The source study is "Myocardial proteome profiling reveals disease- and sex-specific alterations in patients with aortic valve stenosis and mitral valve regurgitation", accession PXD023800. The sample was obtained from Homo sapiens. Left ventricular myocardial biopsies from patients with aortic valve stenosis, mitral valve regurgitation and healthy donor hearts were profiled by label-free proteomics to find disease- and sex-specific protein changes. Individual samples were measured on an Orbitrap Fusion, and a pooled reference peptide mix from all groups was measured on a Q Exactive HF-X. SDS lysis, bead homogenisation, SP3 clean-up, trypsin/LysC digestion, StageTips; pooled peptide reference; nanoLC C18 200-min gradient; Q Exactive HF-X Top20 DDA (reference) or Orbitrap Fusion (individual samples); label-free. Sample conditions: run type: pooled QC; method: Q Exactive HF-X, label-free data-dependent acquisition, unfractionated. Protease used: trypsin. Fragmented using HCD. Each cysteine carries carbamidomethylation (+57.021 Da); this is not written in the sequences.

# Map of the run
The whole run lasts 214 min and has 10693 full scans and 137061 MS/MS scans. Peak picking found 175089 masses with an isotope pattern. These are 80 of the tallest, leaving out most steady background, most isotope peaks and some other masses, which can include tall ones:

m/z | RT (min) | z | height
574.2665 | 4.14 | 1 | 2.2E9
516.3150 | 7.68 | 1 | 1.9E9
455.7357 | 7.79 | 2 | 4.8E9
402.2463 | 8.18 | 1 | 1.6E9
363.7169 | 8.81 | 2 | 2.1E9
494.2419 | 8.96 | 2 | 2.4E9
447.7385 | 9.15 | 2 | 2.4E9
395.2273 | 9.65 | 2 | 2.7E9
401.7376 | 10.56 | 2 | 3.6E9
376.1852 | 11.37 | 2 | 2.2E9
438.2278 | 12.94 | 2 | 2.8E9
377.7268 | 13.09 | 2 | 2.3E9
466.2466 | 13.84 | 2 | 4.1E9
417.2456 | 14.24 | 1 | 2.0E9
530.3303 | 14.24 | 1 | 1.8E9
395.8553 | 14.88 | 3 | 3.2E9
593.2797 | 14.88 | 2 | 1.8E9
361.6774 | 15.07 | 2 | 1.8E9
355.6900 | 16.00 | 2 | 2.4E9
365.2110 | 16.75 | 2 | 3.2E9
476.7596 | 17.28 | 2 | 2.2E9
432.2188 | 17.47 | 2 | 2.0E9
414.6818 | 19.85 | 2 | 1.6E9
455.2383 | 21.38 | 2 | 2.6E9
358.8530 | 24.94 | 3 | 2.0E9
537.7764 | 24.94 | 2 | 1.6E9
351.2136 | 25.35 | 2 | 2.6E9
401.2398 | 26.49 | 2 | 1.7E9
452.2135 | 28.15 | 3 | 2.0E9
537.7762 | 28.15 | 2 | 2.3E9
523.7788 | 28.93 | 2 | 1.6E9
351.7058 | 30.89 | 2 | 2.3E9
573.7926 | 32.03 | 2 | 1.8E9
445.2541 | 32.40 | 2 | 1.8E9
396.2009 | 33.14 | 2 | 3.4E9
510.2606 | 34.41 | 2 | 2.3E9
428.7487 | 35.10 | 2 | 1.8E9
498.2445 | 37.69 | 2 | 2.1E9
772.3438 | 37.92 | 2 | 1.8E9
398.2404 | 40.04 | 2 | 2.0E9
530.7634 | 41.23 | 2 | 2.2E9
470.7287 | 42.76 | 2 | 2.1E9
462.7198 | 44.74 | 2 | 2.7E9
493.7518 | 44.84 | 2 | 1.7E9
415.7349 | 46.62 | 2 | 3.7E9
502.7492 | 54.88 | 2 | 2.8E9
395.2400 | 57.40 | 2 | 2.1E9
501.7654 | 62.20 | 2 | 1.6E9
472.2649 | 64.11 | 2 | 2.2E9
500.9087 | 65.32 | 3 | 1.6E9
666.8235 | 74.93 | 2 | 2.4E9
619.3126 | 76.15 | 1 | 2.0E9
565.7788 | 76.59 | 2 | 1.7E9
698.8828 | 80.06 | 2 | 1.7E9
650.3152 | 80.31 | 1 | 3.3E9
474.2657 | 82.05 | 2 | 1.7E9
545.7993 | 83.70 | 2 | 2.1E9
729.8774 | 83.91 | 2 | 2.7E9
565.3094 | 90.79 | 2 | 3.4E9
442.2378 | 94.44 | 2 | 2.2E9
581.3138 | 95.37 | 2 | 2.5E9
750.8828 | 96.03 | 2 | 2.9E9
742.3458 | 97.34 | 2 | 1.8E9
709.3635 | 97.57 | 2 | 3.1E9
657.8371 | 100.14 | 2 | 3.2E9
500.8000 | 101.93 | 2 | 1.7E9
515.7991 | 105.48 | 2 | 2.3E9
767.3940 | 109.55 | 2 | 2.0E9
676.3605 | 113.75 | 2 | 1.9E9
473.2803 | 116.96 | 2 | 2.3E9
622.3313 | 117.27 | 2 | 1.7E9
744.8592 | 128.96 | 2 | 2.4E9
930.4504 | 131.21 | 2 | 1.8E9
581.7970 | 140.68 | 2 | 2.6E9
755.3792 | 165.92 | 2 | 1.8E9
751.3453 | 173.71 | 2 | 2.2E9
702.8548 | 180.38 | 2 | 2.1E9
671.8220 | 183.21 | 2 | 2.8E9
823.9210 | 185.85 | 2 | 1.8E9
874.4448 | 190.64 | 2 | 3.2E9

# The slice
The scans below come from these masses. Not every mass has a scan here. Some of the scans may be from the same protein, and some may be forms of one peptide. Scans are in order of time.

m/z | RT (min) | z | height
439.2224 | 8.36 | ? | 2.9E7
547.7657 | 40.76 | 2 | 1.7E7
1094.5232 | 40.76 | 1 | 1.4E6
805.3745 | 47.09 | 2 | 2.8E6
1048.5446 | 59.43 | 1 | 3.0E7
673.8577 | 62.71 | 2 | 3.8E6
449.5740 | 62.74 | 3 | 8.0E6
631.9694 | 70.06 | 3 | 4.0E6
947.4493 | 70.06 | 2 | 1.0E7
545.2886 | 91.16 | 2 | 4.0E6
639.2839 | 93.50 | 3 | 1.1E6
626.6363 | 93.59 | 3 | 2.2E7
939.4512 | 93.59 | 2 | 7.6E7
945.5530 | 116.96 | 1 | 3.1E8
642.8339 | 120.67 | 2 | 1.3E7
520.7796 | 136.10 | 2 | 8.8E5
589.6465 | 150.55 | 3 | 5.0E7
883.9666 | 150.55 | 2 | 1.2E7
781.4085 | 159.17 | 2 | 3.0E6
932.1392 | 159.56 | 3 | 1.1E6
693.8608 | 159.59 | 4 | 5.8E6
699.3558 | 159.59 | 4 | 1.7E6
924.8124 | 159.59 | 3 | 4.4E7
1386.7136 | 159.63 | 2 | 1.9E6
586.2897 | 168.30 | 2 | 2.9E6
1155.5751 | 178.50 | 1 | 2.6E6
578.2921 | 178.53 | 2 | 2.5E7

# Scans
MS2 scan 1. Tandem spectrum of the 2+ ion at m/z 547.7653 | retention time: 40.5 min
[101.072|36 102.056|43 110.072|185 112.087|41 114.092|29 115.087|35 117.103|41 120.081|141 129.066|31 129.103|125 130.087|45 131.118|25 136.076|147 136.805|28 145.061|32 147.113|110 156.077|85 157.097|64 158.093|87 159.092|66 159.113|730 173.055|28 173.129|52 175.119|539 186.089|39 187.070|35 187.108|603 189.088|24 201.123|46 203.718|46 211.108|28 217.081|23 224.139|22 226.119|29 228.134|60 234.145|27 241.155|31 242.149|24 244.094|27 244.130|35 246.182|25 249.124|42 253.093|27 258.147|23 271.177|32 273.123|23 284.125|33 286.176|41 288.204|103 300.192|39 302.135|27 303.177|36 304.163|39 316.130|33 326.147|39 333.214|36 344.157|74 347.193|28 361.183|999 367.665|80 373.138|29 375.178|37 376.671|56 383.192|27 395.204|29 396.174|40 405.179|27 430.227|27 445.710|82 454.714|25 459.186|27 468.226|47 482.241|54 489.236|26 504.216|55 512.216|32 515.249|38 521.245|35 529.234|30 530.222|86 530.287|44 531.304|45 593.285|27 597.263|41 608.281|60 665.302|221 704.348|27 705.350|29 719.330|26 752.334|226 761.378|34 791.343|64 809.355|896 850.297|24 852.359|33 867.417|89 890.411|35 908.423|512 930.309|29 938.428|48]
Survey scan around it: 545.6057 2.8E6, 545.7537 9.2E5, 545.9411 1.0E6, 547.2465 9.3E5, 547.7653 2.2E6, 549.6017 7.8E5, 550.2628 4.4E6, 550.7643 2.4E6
Plausible peptides: {"SVVGSGSW[Dioxidation]QR": "90%"}
Protein: Myomesin-2 (MYOM2, P54296)
Peak assignments: {"y1": 175.119, "y2": 303.177, "y3": 521.245, "y4": 608.281, "y5": 665.302, "y6": 752.334, "y6^2": 376.671, "y7": 809.355, "y7^2": 405.179, "y8": 908.423, "y8^2": 454.714, "b2": 187.108, "b3": 286.176, "b5": 430.227, "y1-NH3": 158.093, "y3-NH3": 504.216, "y6-H2O^2": 367.665, "y7-H2O": 791.343, "y7-H2O^2": 396.174, "y8-H2O": 890.411, "y8-H2O^2": 445.710, "a2": 159.113, "internal VG-CO": 129.103, "internal GS": 145.061, "internal VG": 157.097, "internal VGS-H2O": 226.119, "internal VGS": 244.130, "immonium Q": 101.072, "immonium R-NH3": 112.087, "immonium W": 159.092}

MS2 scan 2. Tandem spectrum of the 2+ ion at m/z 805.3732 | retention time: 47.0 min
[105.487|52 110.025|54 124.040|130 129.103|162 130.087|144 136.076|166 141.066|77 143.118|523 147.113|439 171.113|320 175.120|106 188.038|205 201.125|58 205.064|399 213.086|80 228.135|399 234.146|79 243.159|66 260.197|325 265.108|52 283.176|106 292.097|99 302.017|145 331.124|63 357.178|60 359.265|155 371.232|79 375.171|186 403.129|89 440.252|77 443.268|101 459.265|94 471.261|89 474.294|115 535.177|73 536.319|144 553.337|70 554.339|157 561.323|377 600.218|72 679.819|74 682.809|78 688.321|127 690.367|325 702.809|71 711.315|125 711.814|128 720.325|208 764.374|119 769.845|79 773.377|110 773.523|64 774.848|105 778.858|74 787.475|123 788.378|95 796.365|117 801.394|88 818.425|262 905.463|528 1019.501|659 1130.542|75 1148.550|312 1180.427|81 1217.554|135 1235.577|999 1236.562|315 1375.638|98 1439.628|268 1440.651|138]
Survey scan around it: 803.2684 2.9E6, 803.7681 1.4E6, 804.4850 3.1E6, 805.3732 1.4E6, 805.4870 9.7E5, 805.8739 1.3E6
Plausible peptides: {"AVGM[Oxidation]SENSQESDVIK": "99%"}
Protein: Myomesin-2 (MYOM2, P54296)
Peak assignments: {"y1": 147.113, "y2": 260.197, "y3": 359.265, "y4": 474.294, "y5": 561.323, "y6": 690.367, "y7": 818.425, "y8": 905.463, "y9": 1019.501, "y10": 1148.550, "y11": 1235.577, "y13": 1439.628, "y13^2": 720.325, "y14^2": 769.845, "b2": 171.113, "b3": 228.135, "b4": 375.171, "y1-H2O": 129.103, "y1-NH3": 130.087, "y7-NH3": 801.394, "y10-H2O": 1130.542, "y11-H2O": 1217.554, "y12-H2O^2": 682.809, "y13-CH4SO": 1375.638, "y13-CH4SO^2": 688.321, "y13-H2O^2": 711.315, "y13-NH3^2": 711.814, "a2": 143.118, "precursor-CH4SO^2": 773.377, "precursor-H2O^2": 796.365, "internal GM[Oxidation]": 205.064, "internal GM[Oxidation]S": 292.097, "internal SEN": 331.124}

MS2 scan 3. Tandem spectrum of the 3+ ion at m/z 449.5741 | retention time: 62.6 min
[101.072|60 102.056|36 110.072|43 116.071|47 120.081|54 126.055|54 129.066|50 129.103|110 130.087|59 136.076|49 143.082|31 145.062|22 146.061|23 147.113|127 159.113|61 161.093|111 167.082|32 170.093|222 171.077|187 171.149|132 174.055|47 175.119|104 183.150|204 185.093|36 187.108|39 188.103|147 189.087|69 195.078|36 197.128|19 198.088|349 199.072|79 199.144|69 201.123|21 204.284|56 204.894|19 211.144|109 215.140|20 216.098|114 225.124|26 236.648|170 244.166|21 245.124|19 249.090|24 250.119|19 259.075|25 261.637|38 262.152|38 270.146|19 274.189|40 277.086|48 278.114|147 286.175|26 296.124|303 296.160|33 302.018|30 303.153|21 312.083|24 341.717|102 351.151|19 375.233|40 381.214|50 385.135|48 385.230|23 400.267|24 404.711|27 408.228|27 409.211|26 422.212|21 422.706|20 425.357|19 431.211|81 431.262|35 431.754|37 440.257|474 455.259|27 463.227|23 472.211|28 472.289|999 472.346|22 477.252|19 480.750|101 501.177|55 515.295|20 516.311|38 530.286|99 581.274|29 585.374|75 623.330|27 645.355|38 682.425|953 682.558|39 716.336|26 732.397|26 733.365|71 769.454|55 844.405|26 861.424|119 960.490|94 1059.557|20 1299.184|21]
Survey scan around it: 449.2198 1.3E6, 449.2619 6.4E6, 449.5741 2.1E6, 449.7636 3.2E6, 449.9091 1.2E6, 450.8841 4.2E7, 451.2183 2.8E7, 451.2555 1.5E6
Plausible peptides: {"TSVVVQW[Dioxidation]DRPK": "90%"}
Protein: Myomesin-2 (MYOM2, P54296)
Peak assignments: {"y1": 147.113, "y2": 244.166, "y3": 400.267, "y4": 515.295, "y5": 733.365, "y6": 861.424, "y6^2": 431.211, "y7": 960.490, "y7^2": 480.750, "y8": 1059.557, "y8^2": 530.286, "y10^2": 623.330, "b2": 189.087, "y1-H2O": 129.103, "y1-NH3": 130.087, "y5-NH3": 716.336, "y6-H2O^2": 422.212, "y6-NH3^2": 422.706, "b2-H2O": 171.077, "b3-H2O": 270.146, "a2": 161.093, "immonium Q": 101.072}

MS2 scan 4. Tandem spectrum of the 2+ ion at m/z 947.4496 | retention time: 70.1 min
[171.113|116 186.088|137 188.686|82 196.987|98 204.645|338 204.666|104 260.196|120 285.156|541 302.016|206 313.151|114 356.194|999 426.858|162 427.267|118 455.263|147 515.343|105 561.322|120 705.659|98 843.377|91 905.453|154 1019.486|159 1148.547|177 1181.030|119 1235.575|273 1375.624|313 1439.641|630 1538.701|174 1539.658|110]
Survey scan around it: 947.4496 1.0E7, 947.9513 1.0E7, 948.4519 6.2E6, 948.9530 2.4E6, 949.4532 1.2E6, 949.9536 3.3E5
Against scan 2, this peptide measures about 284.15 Da heavier. The peaks in common include scan 2's b2, y2, y5, y8, y9, y10, y11 and y13.
Plausible peptides: {"AVNAVGM[Oxidation]SENSQESDVIK": "99%"}
Protein: Myomesin-2 (MYOM2, P54296)
Peak assignments: {"y2": 260.196, "y5": 561.322, "y8": 905.453, "y9": 1019.486, "y10": 1148.547, "y11": 1235.575, "y13": 1439.641, "y14": 1538.701, "b2": 171.113, "b3": 285.156, "b4": 356.194, "b5": 455.263, "a5": 427.267, "internal NA": 186.088}

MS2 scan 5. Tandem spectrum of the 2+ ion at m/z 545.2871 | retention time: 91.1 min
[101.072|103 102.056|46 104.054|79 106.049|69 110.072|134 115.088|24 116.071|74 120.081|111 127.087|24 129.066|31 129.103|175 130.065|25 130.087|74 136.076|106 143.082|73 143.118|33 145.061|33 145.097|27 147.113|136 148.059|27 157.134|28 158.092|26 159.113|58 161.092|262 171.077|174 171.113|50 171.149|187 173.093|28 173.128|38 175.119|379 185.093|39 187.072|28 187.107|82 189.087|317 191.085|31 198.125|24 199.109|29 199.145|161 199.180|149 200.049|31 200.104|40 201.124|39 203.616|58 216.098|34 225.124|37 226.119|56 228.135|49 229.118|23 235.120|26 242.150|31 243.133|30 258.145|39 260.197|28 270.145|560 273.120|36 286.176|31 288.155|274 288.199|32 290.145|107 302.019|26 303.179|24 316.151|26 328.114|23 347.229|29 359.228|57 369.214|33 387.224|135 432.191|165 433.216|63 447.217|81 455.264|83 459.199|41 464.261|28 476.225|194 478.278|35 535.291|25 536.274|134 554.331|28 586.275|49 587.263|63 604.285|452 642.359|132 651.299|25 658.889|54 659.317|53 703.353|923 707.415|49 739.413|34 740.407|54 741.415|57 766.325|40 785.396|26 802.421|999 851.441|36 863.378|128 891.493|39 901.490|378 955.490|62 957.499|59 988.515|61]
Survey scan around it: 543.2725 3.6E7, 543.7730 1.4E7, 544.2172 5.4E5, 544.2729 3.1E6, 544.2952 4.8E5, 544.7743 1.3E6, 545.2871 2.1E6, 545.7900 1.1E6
Compared with scan 3, the neutral mass is about 257.14 Da lighter. Recurring here: that scan's b2. Shifted by that mass: that scan's y5 to 476.225 (y3 here), y6 to 604.285 (y4 here), y7 to 703.353 (y5 here), y8 to 802.421 (y6 here).
Plausible peptides: {"TSVVVQWDR": "99%"}
Protein: Myomesin-2 (MYOM2, P54296)
Peak assignments: {"y1": 175.119, "y2": 290.145, "y3": 476.225, "y4": 604.285, "y5": 703.353, "y6": 802.421, "y7": 901.490, "y8": 988.515, "b2": 189.087, "b3": 288.155, "b4": 387.224, "y1-NH3": 158.092, "y2-NH3": 273.120, "y3-NH3": 459.199, "y4-H2O": 586.275, "y4-NH3": 587.263, "y6-NH3": 785.396, "b2-H2O": 171.077, "b3-H2O": 270.145, "b4-H2O": 369.214, "a2": 161.092, "a4": 359.228, "internal SV-CO": 159.113, "internal VV-CO": 171.149, "internal SV": 187.107, "internal VV": 199.145, "internal VQ": 228.135, "internal SVV": 286.176, "immonium Q": 101.072}

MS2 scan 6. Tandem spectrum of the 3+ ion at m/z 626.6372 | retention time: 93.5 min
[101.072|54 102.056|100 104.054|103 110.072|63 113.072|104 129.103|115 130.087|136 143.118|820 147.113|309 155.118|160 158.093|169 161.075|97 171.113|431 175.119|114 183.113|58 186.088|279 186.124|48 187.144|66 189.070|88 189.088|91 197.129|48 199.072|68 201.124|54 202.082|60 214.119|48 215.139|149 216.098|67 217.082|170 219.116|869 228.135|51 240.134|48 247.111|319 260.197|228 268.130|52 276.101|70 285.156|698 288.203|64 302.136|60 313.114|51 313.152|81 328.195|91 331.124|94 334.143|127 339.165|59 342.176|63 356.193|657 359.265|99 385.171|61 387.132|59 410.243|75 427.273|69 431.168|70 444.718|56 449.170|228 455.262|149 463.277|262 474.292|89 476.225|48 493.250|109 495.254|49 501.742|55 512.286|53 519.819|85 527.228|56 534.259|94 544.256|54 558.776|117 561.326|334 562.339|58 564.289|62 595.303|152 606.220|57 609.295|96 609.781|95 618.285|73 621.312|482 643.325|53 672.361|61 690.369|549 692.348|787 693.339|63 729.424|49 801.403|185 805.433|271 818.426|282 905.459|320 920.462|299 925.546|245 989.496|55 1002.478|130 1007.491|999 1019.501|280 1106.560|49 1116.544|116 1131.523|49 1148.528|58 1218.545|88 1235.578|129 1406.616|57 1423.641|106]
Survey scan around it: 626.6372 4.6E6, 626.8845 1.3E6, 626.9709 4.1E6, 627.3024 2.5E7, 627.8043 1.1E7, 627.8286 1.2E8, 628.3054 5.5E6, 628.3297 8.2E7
Against scan 4, the neutral mass is about 15.99 Da lighter. Recurring here: scan 4's b3, b4, b5, y2, y5, y8, y9 and y11. Moved by the same mass: that scan's y13 to 1423.641.
Plausible peptides: {"AVNAVGMSENSQESDVIK": "99%"}
Protein: Myomesin-2 (MYOM2, P54296)
Peak assignments: {"y1": 147.113, "y2": 260.197, "y3": 359.265, "y4": 474.292, "y5": 561.326, "y6": 690.369, "y7": 818.426, "y8": 905.459, "y9": 1019.501, "y11": 1235.578, "y11^2": 618.285, "y13": 1423.641, "b2": 171.113, "b3": 285.156, "b4": 356.193, "b5": 455.262, "b6": 512.286, "b7": 643.325, "y1-H2O": 129.103, "y1-NH3": 130.087, "y6-H2O": 672.361, "y7-NH3": 801.403, "y8-NH3^2": 444.718, "y9-NH3": 1002.478, "y9-NH3^2": 501.742, "y10-NH3": 1131.523, "y11-NH3": 1218.545, "y11-NH3^2": 609.781, "y13-NH3": 1406.616, "b3-NH3": 268.130, "b4-NH3": 339.165, "b6-NH3": 495.254, "a2": 143.118, "internal NA-CO": 158.093, "internal GM-CO": 161.075, "internal NA": 186.088, "internal VN-CO": 186.124, "internal GM": 189.070, "internal SE-CO": 189.088, "internal SE-H2O": 199.072, "internal NS": 202.082, "internal VN": 214.119, "internal SQ": 216.098, "internal SE": 217.082, "internal AVG": 228.135, "internal GMS": 276.101, "internal SDV": 302.136, "internal SEN-H2O": 313.114, "internal SEN": 331.124, "internal NAVG": 342.176, "immonium Q": 101.072, "immonium E": 102.056, "immonium M": 104.054}

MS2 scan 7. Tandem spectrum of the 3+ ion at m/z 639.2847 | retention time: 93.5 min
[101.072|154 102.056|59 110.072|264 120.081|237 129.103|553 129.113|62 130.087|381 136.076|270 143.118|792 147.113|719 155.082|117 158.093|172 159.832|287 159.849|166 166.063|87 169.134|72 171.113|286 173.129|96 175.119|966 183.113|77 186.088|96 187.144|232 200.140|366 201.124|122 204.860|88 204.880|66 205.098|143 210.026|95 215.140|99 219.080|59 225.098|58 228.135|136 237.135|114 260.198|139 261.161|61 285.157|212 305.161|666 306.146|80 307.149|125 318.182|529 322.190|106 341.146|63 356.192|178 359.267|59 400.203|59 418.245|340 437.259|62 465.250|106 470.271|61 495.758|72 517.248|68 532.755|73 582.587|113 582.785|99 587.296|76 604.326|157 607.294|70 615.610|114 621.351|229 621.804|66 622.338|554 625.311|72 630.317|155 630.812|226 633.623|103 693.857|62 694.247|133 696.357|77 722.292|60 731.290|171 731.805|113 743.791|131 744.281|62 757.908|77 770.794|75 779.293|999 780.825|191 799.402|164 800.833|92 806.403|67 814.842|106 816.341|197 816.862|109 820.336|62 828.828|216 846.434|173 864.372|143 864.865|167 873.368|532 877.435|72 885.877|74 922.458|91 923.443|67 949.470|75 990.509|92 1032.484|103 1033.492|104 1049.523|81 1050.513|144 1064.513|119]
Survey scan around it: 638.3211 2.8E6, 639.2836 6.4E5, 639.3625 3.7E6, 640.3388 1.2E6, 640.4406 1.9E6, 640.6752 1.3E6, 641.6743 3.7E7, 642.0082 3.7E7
Plausible peptides: {"AVNAVGMSENSQESDVIK with a calcium ion in place of two protons (+37.947 Da) (unlocalised)": "40%"}
Protein: Myomesin-2 (MYOM2, P54296), if the peptide is right
Peak assignments: {"y1": 147.113, "y2": 260.198, "y3": 359.267, "y13^2": 731.290, "y14^2": 780.825, "y15^2": 816.341, "y16^2": 873.368, "b2": 171.113, "b3": 285.157, "b4": 356.192, "y1-H2O": 129.103, "y1-NH3": 130.087, "y13-H2O^2": 722.292, "y16-H2O^2": 864.372, "y16-NH3^2": 864.865, "b5-H2O": 437.259, "b7-H2O": 625.311, "a2": 143.118, "internal AVG": 228.135, "immonium Q": 101.072, "immonium E": 102.056}

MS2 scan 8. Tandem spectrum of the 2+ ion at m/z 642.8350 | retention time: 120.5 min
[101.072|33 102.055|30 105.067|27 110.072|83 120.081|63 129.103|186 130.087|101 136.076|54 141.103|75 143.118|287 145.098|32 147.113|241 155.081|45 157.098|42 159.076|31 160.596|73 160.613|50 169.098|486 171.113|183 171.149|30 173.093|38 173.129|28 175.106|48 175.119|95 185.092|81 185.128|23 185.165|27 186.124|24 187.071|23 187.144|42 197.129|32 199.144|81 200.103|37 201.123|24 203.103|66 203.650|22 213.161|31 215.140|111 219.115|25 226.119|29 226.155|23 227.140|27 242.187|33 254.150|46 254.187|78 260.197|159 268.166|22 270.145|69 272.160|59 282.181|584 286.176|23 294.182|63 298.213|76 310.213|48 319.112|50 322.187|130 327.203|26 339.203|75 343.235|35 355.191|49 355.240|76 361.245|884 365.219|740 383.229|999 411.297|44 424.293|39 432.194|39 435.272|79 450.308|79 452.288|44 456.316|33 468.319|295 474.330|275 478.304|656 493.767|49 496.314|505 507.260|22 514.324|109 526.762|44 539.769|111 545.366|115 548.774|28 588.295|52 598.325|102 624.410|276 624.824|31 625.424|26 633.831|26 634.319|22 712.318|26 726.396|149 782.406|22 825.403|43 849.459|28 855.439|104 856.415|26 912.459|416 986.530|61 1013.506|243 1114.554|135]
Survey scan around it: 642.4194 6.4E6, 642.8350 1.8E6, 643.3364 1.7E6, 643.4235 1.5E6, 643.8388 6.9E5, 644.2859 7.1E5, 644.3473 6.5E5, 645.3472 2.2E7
Plausible peptides: {"GLTTGEQYIFR": "99%"}
Protein: Myomesin-2 (MYOM2, P54296)
Peak assignments: {"y1": 175.119, "y2": 322.187, "y3": 435.272, "y5": 726.396, "y6": 855.439, "y7": 912.459, "y8": 1013.506, "y8^2": 507.260, "y9": 1114.554, "b2": 171.113, "b3": 272.160, "y9-H2O^2": 548.774, "b3-H2O": 254.150, "a2": 143.118, "precursor-H2O^2": 633.831, "precursor-NH3^2": 634.319, "immonium Q": 101.072, "immonium E": 102.055, "immonium F": 120.081, "immonium Y": 136.076}

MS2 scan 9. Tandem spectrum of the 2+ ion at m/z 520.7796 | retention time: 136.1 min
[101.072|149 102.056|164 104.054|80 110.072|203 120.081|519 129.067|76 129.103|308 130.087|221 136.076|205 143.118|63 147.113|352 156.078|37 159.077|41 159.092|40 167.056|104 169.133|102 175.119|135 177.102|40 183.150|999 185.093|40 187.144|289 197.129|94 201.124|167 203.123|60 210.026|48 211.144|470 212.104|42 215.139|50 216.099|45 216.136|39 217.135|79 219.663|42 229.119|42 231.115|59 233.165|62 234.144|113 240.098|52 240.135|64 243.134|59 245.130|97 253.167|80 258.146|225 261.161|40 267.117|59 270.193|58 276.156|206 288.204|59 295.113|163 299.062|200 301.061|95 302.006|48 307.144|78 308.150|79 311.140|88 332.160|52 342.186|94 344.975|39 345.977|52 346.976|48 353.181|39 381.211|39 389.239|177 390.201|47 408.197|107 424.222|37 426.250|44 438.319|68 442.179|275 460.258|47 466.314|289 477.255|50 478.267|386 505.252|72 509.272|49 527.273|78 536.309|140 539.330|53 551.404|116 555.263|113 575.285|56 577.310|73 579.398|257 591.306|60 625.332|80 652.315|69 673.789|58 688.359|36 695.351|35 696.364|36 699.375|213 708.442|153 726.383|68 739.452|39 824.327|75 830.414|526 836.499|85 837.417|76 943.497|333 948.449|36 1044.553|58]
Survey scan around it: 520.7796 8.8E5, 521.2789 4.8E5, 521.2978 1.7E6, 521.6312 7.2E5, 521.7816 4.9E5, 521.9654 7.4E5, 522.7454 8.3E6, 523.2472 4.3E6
Plausible peptides: {"PLMYFIEK": "99%"}
Protein: Myomesin-2 (MYOM2, P54296)
Peak assignments: {"y1": 147.113, "y2": 276.156, "y3": 389.239, "y4": 536.309, "y5": 699.375, "y6": 830.414, "y7": 943.497, "b2": 211.144, "b3": 342.186, "b4": 505.252, "b5": 652.315, "y1-H2O": 129.103, "y1-NH3": 130.087, "y2-H2O": 258.146, "a2": 183.150, "a4": 477.255, "internal FIE": 390.201, "internal LMY": 408.197, "internal YFI": 424.222, "internal MYF": 442.179, "internal LMYF": 555.263, "immonium E": 102.056, "immonium M": 104.054, "immonium F": 120.081, "immonium Y": 136.076}

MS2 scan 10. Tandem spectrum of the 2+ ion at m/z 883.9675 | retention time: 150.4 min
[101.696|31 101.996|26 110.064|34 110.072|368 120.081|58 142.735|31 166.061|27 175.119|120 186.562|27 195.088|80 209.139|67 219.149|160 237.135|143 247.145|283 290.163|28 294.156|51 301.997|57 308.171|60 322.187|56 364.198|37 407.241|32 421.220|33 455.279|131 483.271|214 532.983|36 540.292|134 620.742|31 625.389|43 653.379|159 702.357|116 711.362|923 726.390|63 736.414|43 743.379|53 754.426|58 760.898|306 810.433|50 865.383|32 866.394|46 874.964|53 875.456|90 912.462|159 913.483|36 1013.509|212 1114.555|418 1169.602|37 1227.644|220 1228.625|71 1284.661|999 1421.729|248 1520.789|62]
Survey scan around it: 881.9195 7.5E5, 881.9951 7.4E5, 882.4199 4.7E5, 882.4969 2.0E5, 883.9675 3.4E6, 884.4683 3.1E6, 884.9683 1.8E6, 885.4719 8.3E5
Compared with scan 8, this peptide measures about 482.26 Da heavier. Recurring here: that scan's y1, y2, y5, y7, y8 and y9. Moved by the same mass: scan 8's b2 to 653.379 (b6 here), b3 to 754.426 (b7 here).
Plausible peptides: {"FVVHGLTTGEQYIFR": "99%"}
Protein: Myomesin-2 (MYOM2, P54296)
Peak assignments: {"y1": 175.119, "y2": 322.187, "y5": 726.390, "y7": 912.462, "y8": 1013.509, "y9": 1114.555, "y10": 1227.644, "y11": 1284.661, "y12": 1421.729, "y12^2": 711.362, "y13": 1520.789, "y13^2": 760.898, "y14^2": 810.433, "b2": 247.145, "b4": 483.271, "b5": 540.292, "b6": 653.379, "b7": 754.426, "b11": 1169.602, "y12-H2O^2": 702.357, "b7-H2O": 736.414, "a2": 219.149, "a4": 455.279, "precursor-H2O^2": 874.964, "precursor-NH3^2": 875.456, "internal HG": 195.088, "internal VH-CO": 209.139, "internal VH": 237.135, "internal VHG": 294.156, "internal HGL": 308.171, "internal VHGL": 407.241, "immonium H": 110.072, "immonium F": 120.081}

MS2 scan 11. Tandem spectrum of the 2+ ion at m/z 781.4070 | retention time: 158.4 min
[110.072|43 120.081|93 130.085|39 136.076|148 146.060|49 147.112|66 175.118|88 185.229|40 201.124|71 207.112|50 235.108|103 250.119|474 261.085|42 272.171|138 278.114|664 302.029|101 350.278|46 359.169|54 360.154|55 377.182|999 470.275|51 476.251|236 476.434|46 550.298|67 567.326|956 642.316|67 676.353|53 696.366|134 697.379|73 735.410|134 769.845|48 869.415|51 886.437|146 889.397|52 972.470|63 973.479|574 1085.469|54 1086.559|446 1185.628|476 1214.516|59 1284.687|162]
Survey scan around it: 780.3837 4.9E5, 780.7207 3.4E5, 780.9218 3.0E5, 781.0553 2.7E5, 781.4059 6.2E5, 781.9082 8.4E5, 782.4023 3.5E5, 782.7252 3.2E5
Plausible peptides: {"NYVVLSW[Trp->Kynurenin]EPPTPR": "90%"}
Protein: Myomesin-2 (MYOM2, P54296)
Peak assignments: {"y1": 175.118, "y2": 272.171, "y4": 470.275, "y5": 567.326, "y6": 696.366, "y7": 886.437, "y8": 973.479, "y9": 1086.559, "y10": 1185.628, "y11": 1284.687, "b2": 278.114, "b3": 377.182, "b4": 476.251, "y5-NH3": 550.298, "y7-NH3": 869.415, "b2-NH3": 261.085, "b3-H2O": 359.169, "b3-NH3": 360.154, "a2": 250.119, "internal LS": 201.124, "immonium Y": 136.076}

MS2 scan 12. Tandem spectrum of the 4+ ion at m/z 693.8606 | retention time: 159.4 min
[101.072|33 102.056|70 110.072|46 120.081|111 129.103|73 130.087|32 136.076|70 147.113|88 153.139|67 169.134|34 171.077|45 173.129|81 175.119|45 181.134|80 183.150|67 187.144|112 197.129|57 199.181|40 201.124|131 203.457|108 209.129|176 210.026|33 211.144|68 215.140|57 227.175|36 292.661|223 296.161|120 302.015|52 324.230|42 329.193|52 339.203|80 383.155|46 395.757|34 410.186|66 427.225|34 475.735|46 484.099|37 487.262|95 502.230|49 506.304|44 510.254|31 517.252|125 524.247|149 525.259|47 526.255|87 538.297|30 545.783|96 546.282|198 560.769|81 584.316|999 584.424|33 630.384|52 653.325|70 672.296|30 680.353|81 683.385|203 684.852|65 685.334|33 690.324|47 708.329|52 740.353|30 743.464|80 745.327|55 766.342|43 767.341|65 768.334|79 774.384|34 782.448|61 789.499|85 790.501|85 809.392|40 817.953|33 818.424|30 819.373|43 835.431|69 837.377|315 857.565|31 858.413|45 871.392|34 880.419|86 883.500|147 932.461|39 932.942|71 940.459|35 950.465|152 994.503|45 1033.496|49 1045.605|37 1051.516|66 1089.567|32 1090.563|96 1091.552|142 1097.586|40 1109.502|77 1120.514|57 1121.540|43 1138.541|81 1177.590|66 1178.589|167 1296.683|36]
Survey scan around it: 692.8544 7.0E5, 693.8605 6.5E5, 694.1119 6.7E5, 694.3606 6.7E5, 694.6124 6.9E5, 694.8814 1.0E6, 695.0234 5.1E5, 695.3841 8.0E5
Plausible peptides: {"HGLSEPSEITSPIQAQDVTVVPSAPGR": "99%"}
Protein: Myomesin-2 (MYOM2, P54296)
Peak assignments: {"y1": 175.119, "y3": 329.193, "y5": 487.262, "y6": 584.316, "y6^2": 292.661, "y7": 683.385, "y8": 782.448, "y9": 883.500, "y11": 1097.586, "y13": 1296.683, "y16^2": 817.953, "b5": 524.247, "b7": 708.329, "b8": 837.377, "b9": 950.465, "b9^2": 475.735, "b10": 1051.516, "b10^2": 526.255, "b11": 1138.541, "b15^2": 774.384, "b7-H2O": 690.324, "b8-H2O": 819.373, "b8-H2O^2": 410.186, "b9-H2O": 932.461, "b10-H2O": 1033.496, "b10-H2O^2": 517.252, "b11-H2O": 1120.514, "b11-H2O^2": 560.769, "b23-NH3^2": 1178.589, "internal VP-CO": 169.134, "internal LS-CO": 173.129, "internal PI-CO": 183.150, "internal IT-CO": 187.144, "internal VP": 197.129, "internal LS": 201.124, "internal PI": 211.144, "internal IT": 215.140, "internal PIQ": 339.203, "internal PIQAQ": 538.297, "internal PIQAQD": 653.325, "immonium Q": 101.072, "immonium E": 102.056, "immonium H": 110.072}

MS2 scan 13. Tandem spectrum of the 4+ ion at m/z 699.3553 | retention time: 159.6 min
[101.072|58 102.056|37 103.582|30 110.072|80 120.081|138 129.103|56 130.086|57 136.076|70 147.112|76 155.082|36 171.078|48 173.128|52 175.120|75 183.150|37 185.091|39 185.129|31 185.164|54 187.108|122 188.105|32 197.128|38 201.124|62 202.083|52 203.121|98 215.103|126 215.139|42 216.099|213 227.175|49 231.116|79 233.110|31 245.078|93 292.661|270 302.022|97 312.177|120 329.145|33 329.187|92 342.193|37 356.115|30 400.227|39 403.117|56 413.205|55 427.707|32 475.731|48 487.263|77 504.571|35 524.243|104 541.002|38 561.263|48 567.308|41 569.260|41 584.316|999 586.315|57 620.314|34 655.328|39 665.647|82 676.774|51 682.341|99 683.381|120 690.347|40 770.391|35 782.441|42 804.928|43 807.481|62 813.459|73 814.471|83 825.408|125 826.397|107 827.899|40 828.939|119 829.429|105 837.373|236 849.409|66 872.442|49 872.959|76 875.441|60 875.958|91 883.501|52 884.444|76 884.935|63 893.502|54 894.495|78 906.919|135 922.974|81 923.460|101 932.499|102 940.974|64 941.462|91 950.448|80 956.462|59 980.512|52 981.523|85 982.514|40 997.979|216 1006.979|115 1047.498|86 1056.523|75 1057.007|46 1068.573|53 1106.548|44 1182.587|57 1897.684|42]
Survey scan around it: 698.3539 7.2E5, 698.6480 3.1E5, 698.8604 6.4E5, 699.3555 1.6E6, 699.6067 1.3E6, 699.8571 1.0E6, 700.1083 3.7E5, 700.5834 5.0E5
Compared with scan 12, the neutral mass is about 21.98 Da heavier. The peaks in common include that scan's y1, y3, y5, y6, y6^2, y7, y8 and y9. Shifted by that mass, divided by the ion's charge: scan 12's y16^2 to 828.939.
Plausible peptides: {"HGLSEPSEITSPIQAQDVTVVPSAPGR, carrying a sodium ion in place of a proton (+21.982 Da) at an undetermined site": "90%"}
Protein: Myomesin-2 (MYOM2, P54296)
Peak assignments: {"y1": 175.120, "y3": 329.187, "y4": 400.227, "y5": 487.263, "y6": 584.316, "y6^2": 292.661, "y7": 683.381, "y7^2": 342.193, "y8": 782.441, "y9": 883.501, "y16^2": 828.939, "y17^2": 872.442, "y18^2": 922.974, "b5": 524.243, "b8": 837.373, "b9": 950.448, "b9^2": 475.731, "b17^2": 906.919, "b18^2": 956.462, "b19^2": 1006.979, "b20^2": 1056.523, "b16-H2O^2": 829.429, "b19-H2O^2": 997.979, "b20-H2O^2": 1047.498, "internal PG": 155.082, "internal LS-CO": 173.128, "internal PS": 185.091, "internal VP": 197.128, "internal LS": 201.124, "internal IT": 215.139, "immonium Q": 101.072, "immonium E": 102.056, "immonium H": 110.072}

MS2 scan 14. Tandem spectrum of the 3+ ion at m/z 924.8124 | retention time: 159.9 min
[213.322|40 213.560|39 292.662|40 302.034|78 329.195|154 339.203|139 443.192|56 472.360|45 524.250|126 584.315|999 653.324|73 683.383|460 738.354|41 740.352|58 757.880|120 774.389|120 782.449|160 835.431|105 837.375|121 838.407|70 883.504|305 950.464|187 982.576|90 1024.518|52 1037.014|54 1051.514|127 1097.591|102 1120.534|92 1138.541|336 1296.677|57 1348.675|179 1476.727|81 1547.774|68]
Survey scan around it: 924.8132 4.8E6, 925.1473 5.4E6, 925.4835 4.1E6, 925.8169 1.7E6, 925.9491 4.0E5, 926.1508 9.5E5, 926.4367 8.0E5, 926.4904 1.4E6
Same neutral mass as scan 12, at another charge. Recurring here: that scan's y3, y6, y6^2, y7, y8, y9, y11 and y13.
Plausible peptides: {"HGLSEPSEITSPIQAQDVTVVPSAPGR": "99%"}
Protein: Myomesin-2 (MYOM2, P54296)
Peak assignments: {"y3": 329.195, "y6": 584.315, "y6^2": 292.662, "y7": 683.383, "y8": 782.449, "y9": 883.504, "y10": 982.576, "y11": 1097.591, "y13": 1296.677, "b5": 524.250, "b8": 837.375, "b9": 950.464, "b10": 1051.514, "b11": 1138.541, "b13": 1348.675, "b14": 1476.727, "b15": 1547.774, "b15^2": 774.389, "b16^2": 838.407, "y20-NH3^2": 1024.518, "b11-H2O": 1120.534, "b20-NH3^2": 1037.014, "internal PIQ": 339.203, "internal QAQD": 443.192, "internal PIQAQD": 653.324}

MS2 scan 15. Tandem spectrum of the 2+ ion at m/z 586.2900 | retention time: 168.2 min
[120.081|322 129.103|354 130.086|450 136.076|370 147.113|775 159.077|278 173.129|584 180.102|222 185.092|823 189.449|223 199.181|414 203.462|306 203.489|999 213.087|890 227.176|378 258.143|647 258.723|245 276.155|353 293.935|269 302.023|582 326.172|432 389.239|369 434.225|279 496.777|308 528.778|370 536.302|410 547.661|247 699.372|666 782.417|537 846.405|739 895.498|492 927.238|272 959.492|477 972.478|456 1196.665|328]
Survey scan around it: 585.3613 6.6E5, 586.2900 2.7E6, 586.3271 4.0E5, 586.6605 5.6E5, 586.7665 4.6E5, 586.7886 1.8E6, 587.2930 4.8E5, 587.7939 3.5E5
Compared with scan 9, the neutral mass is about 131.02 Da heavier. Recurring here: scan 9's y1, y2, y3, y4 and y5.
Plausible peptides: {"DPLM[Oxidation]YFIEK": "99%"}
Protein: Myomesin-2 (MYOM2, P54296)
Peak assignments: {"y1": 147.113, "y2": 276.155, "y3": 389.239, "y4": 536.302, "y5": 699.372, "y6": 846.405, "y7": 959.492, "y8^2": 528.778, "b2": 213.087, "b3": 326.172, "y1-H2O": 129.103, "y1-NH3": 130.086, "y2-H2O": 258.143, "y7-CH4SO": 895.498, "y8-CH4SO^2": 496.777, "a2": 185.092, "immonium F": 120.081, "immonium Y": 136.076}

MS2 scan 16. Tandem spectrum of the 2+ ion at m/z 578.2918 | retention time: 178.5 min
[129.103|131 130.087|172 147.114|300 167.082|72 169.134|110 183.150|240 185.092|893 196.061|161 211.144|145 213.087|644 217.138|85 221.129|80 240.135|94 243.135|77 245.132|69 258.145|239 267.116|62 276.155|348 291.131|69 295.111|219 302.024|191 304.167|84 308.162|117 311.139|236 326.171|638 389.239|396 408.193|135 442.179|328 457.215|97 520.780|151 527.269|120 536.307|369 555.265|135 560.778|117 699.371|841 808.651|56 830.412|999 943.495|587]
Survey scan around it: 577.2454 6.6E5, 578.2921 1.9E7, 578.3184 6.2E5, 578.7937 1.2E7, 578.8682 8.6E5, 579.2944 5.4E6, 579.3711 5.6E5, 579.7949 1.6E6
Relative to scan 15, the neutral mass is about 16.00 Da lighter. Recurring here: that scan's b2, b3, y1, y2, y3, y4 and y5. Shifted by that mass, divided by the ion's charge: scan 15's y6 to 830.412, y7 to 943.495, y8^2 to 520.780.
Plausible peptides: {"DPLMYFIEK": "99%"}
Protein: Myomesin-2 (MYOM2, P54296)
Peak assignments: {"y1": 147.114, "y2": 276.155, "y3": 389.239, "y4": 536.307, "y5": 699.371, "y6": 830.412, "y7": 943.495, "y8^2": 520.780, "b2": 213.087, "b3": 326.171, "b4": 457.215, "y1-H2O": 129.103, "y1-NH3": 130.087, "y2-H2O": 258.145, "b3-H2O": 308.162, "a2": 185.092, "internal PL-CO": 183.150, "internal PL": 211.144, "internal LM-CO": 217.138, "internal IE": 243.135, "internal LM": 245.132, "internal MY-CO": 267.116, "internal MY": 295.111, "internal YF": 311.139, "internal LMY": 408.193, "internal MYF": 442.179, "internal LMYF": 555.265}

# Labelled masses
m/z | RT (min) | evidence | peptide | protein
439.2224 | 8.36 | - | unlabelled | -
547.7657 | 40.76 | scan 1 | SVVGSGSW[Dioxidation]QR | MYOM2
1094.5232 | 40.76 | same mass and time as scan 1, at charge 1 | SVVGSGSW[Dioxidation]QR | MYOM2
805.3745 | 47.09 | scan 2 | AVGM[Oxidation]SENSQESDVIK | MYOM2
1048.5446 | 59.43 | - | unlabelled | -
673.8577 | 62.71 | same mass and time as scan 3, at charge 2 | TSVVVQW[Dioxidation]DRPK | MYOM2
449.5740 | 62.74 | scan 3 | TSVVVQW[Dioxidation]DRPK | MYOM2
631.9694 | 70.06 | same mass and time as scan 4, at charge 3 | AVNAVGM[Oxidation]SENSQESDVIK | MYOM2
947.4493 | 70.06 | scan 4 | AVNAVGM[Oxidation]SENSQESDVIK | MYOM2
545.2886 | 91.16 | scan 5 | TSVVVQWDR | MYOM2
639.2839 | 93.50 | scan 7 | AVNAVGMSENSQESDVIK with a calcium ion in place of two protons (+37.947 Da); the site is not settled (only a guess) | MYOM2, if the peptide is right
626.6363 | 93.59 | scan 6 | AVNAVGMSENSQESDVIK | MYOM2
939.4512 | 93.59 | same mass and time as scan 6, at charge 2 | AVNAVGMSENSQESDVIK | MYOM2
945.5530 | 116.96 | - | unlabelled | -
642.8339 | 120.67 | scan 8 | GLTTGEQYIFR | MYOM2
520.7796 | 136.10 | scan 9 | PLMYFIEK | MYOM2
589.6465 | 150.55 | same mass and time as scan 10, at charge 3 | FVVHGLTTGEQYIFR | MYOM2
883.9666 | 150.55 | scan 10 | FVVHGLTTGEQYIFR | MYOM2
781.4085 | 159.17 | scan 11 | NYVVLSW[Trp->Kynurenin]EPPTPR | MYOM2
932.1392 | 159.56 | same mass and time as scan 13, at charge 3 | HGLSEPSEITSPIQAQDVTVVPSAPGR plus a sodium ion in place of a proton (+21.982 Da), site not determined | MYOM2
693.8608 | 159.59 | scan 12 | HGLSEPSEITSPIQAQDVTVVPSAPGR | MYOM2
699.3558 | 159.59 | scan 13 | HGLSEPSEITSPIQAQDVTVVPSAPGR with a sodium ion in place of a proton (+21.982 Da) (unlocalised) | MYOM2
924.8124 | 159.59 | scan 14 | HGLSEPSEITSPIQAQDVTVVPSAPGR | MYOM2
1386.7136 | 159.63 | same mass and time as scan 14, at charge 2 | HGLSEPSEITSPIQAQDVTVVPSAPGR | MYOM2
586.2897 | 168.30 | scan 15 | DPLM[Oxidation]YFIEK | MYOM2
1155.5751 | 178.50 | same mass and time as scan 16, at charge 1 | DPLMYFIEK | MYOM2
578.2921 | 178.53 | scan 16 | DPLMYFIEK | MYOM2

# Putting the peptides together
- Scans 1, 2, 3, 4, 5, 6, 8, 9, 10, 11, 12, 13, 14, 15 and 16: 11 peptides of Myomesin-2 (MYOM2, P54296). These scans cover residues 525-537, 540-558, 591-617, 626-636, 669-683 and 686-703 of its 1465 residues. Scan 7 may belong here too.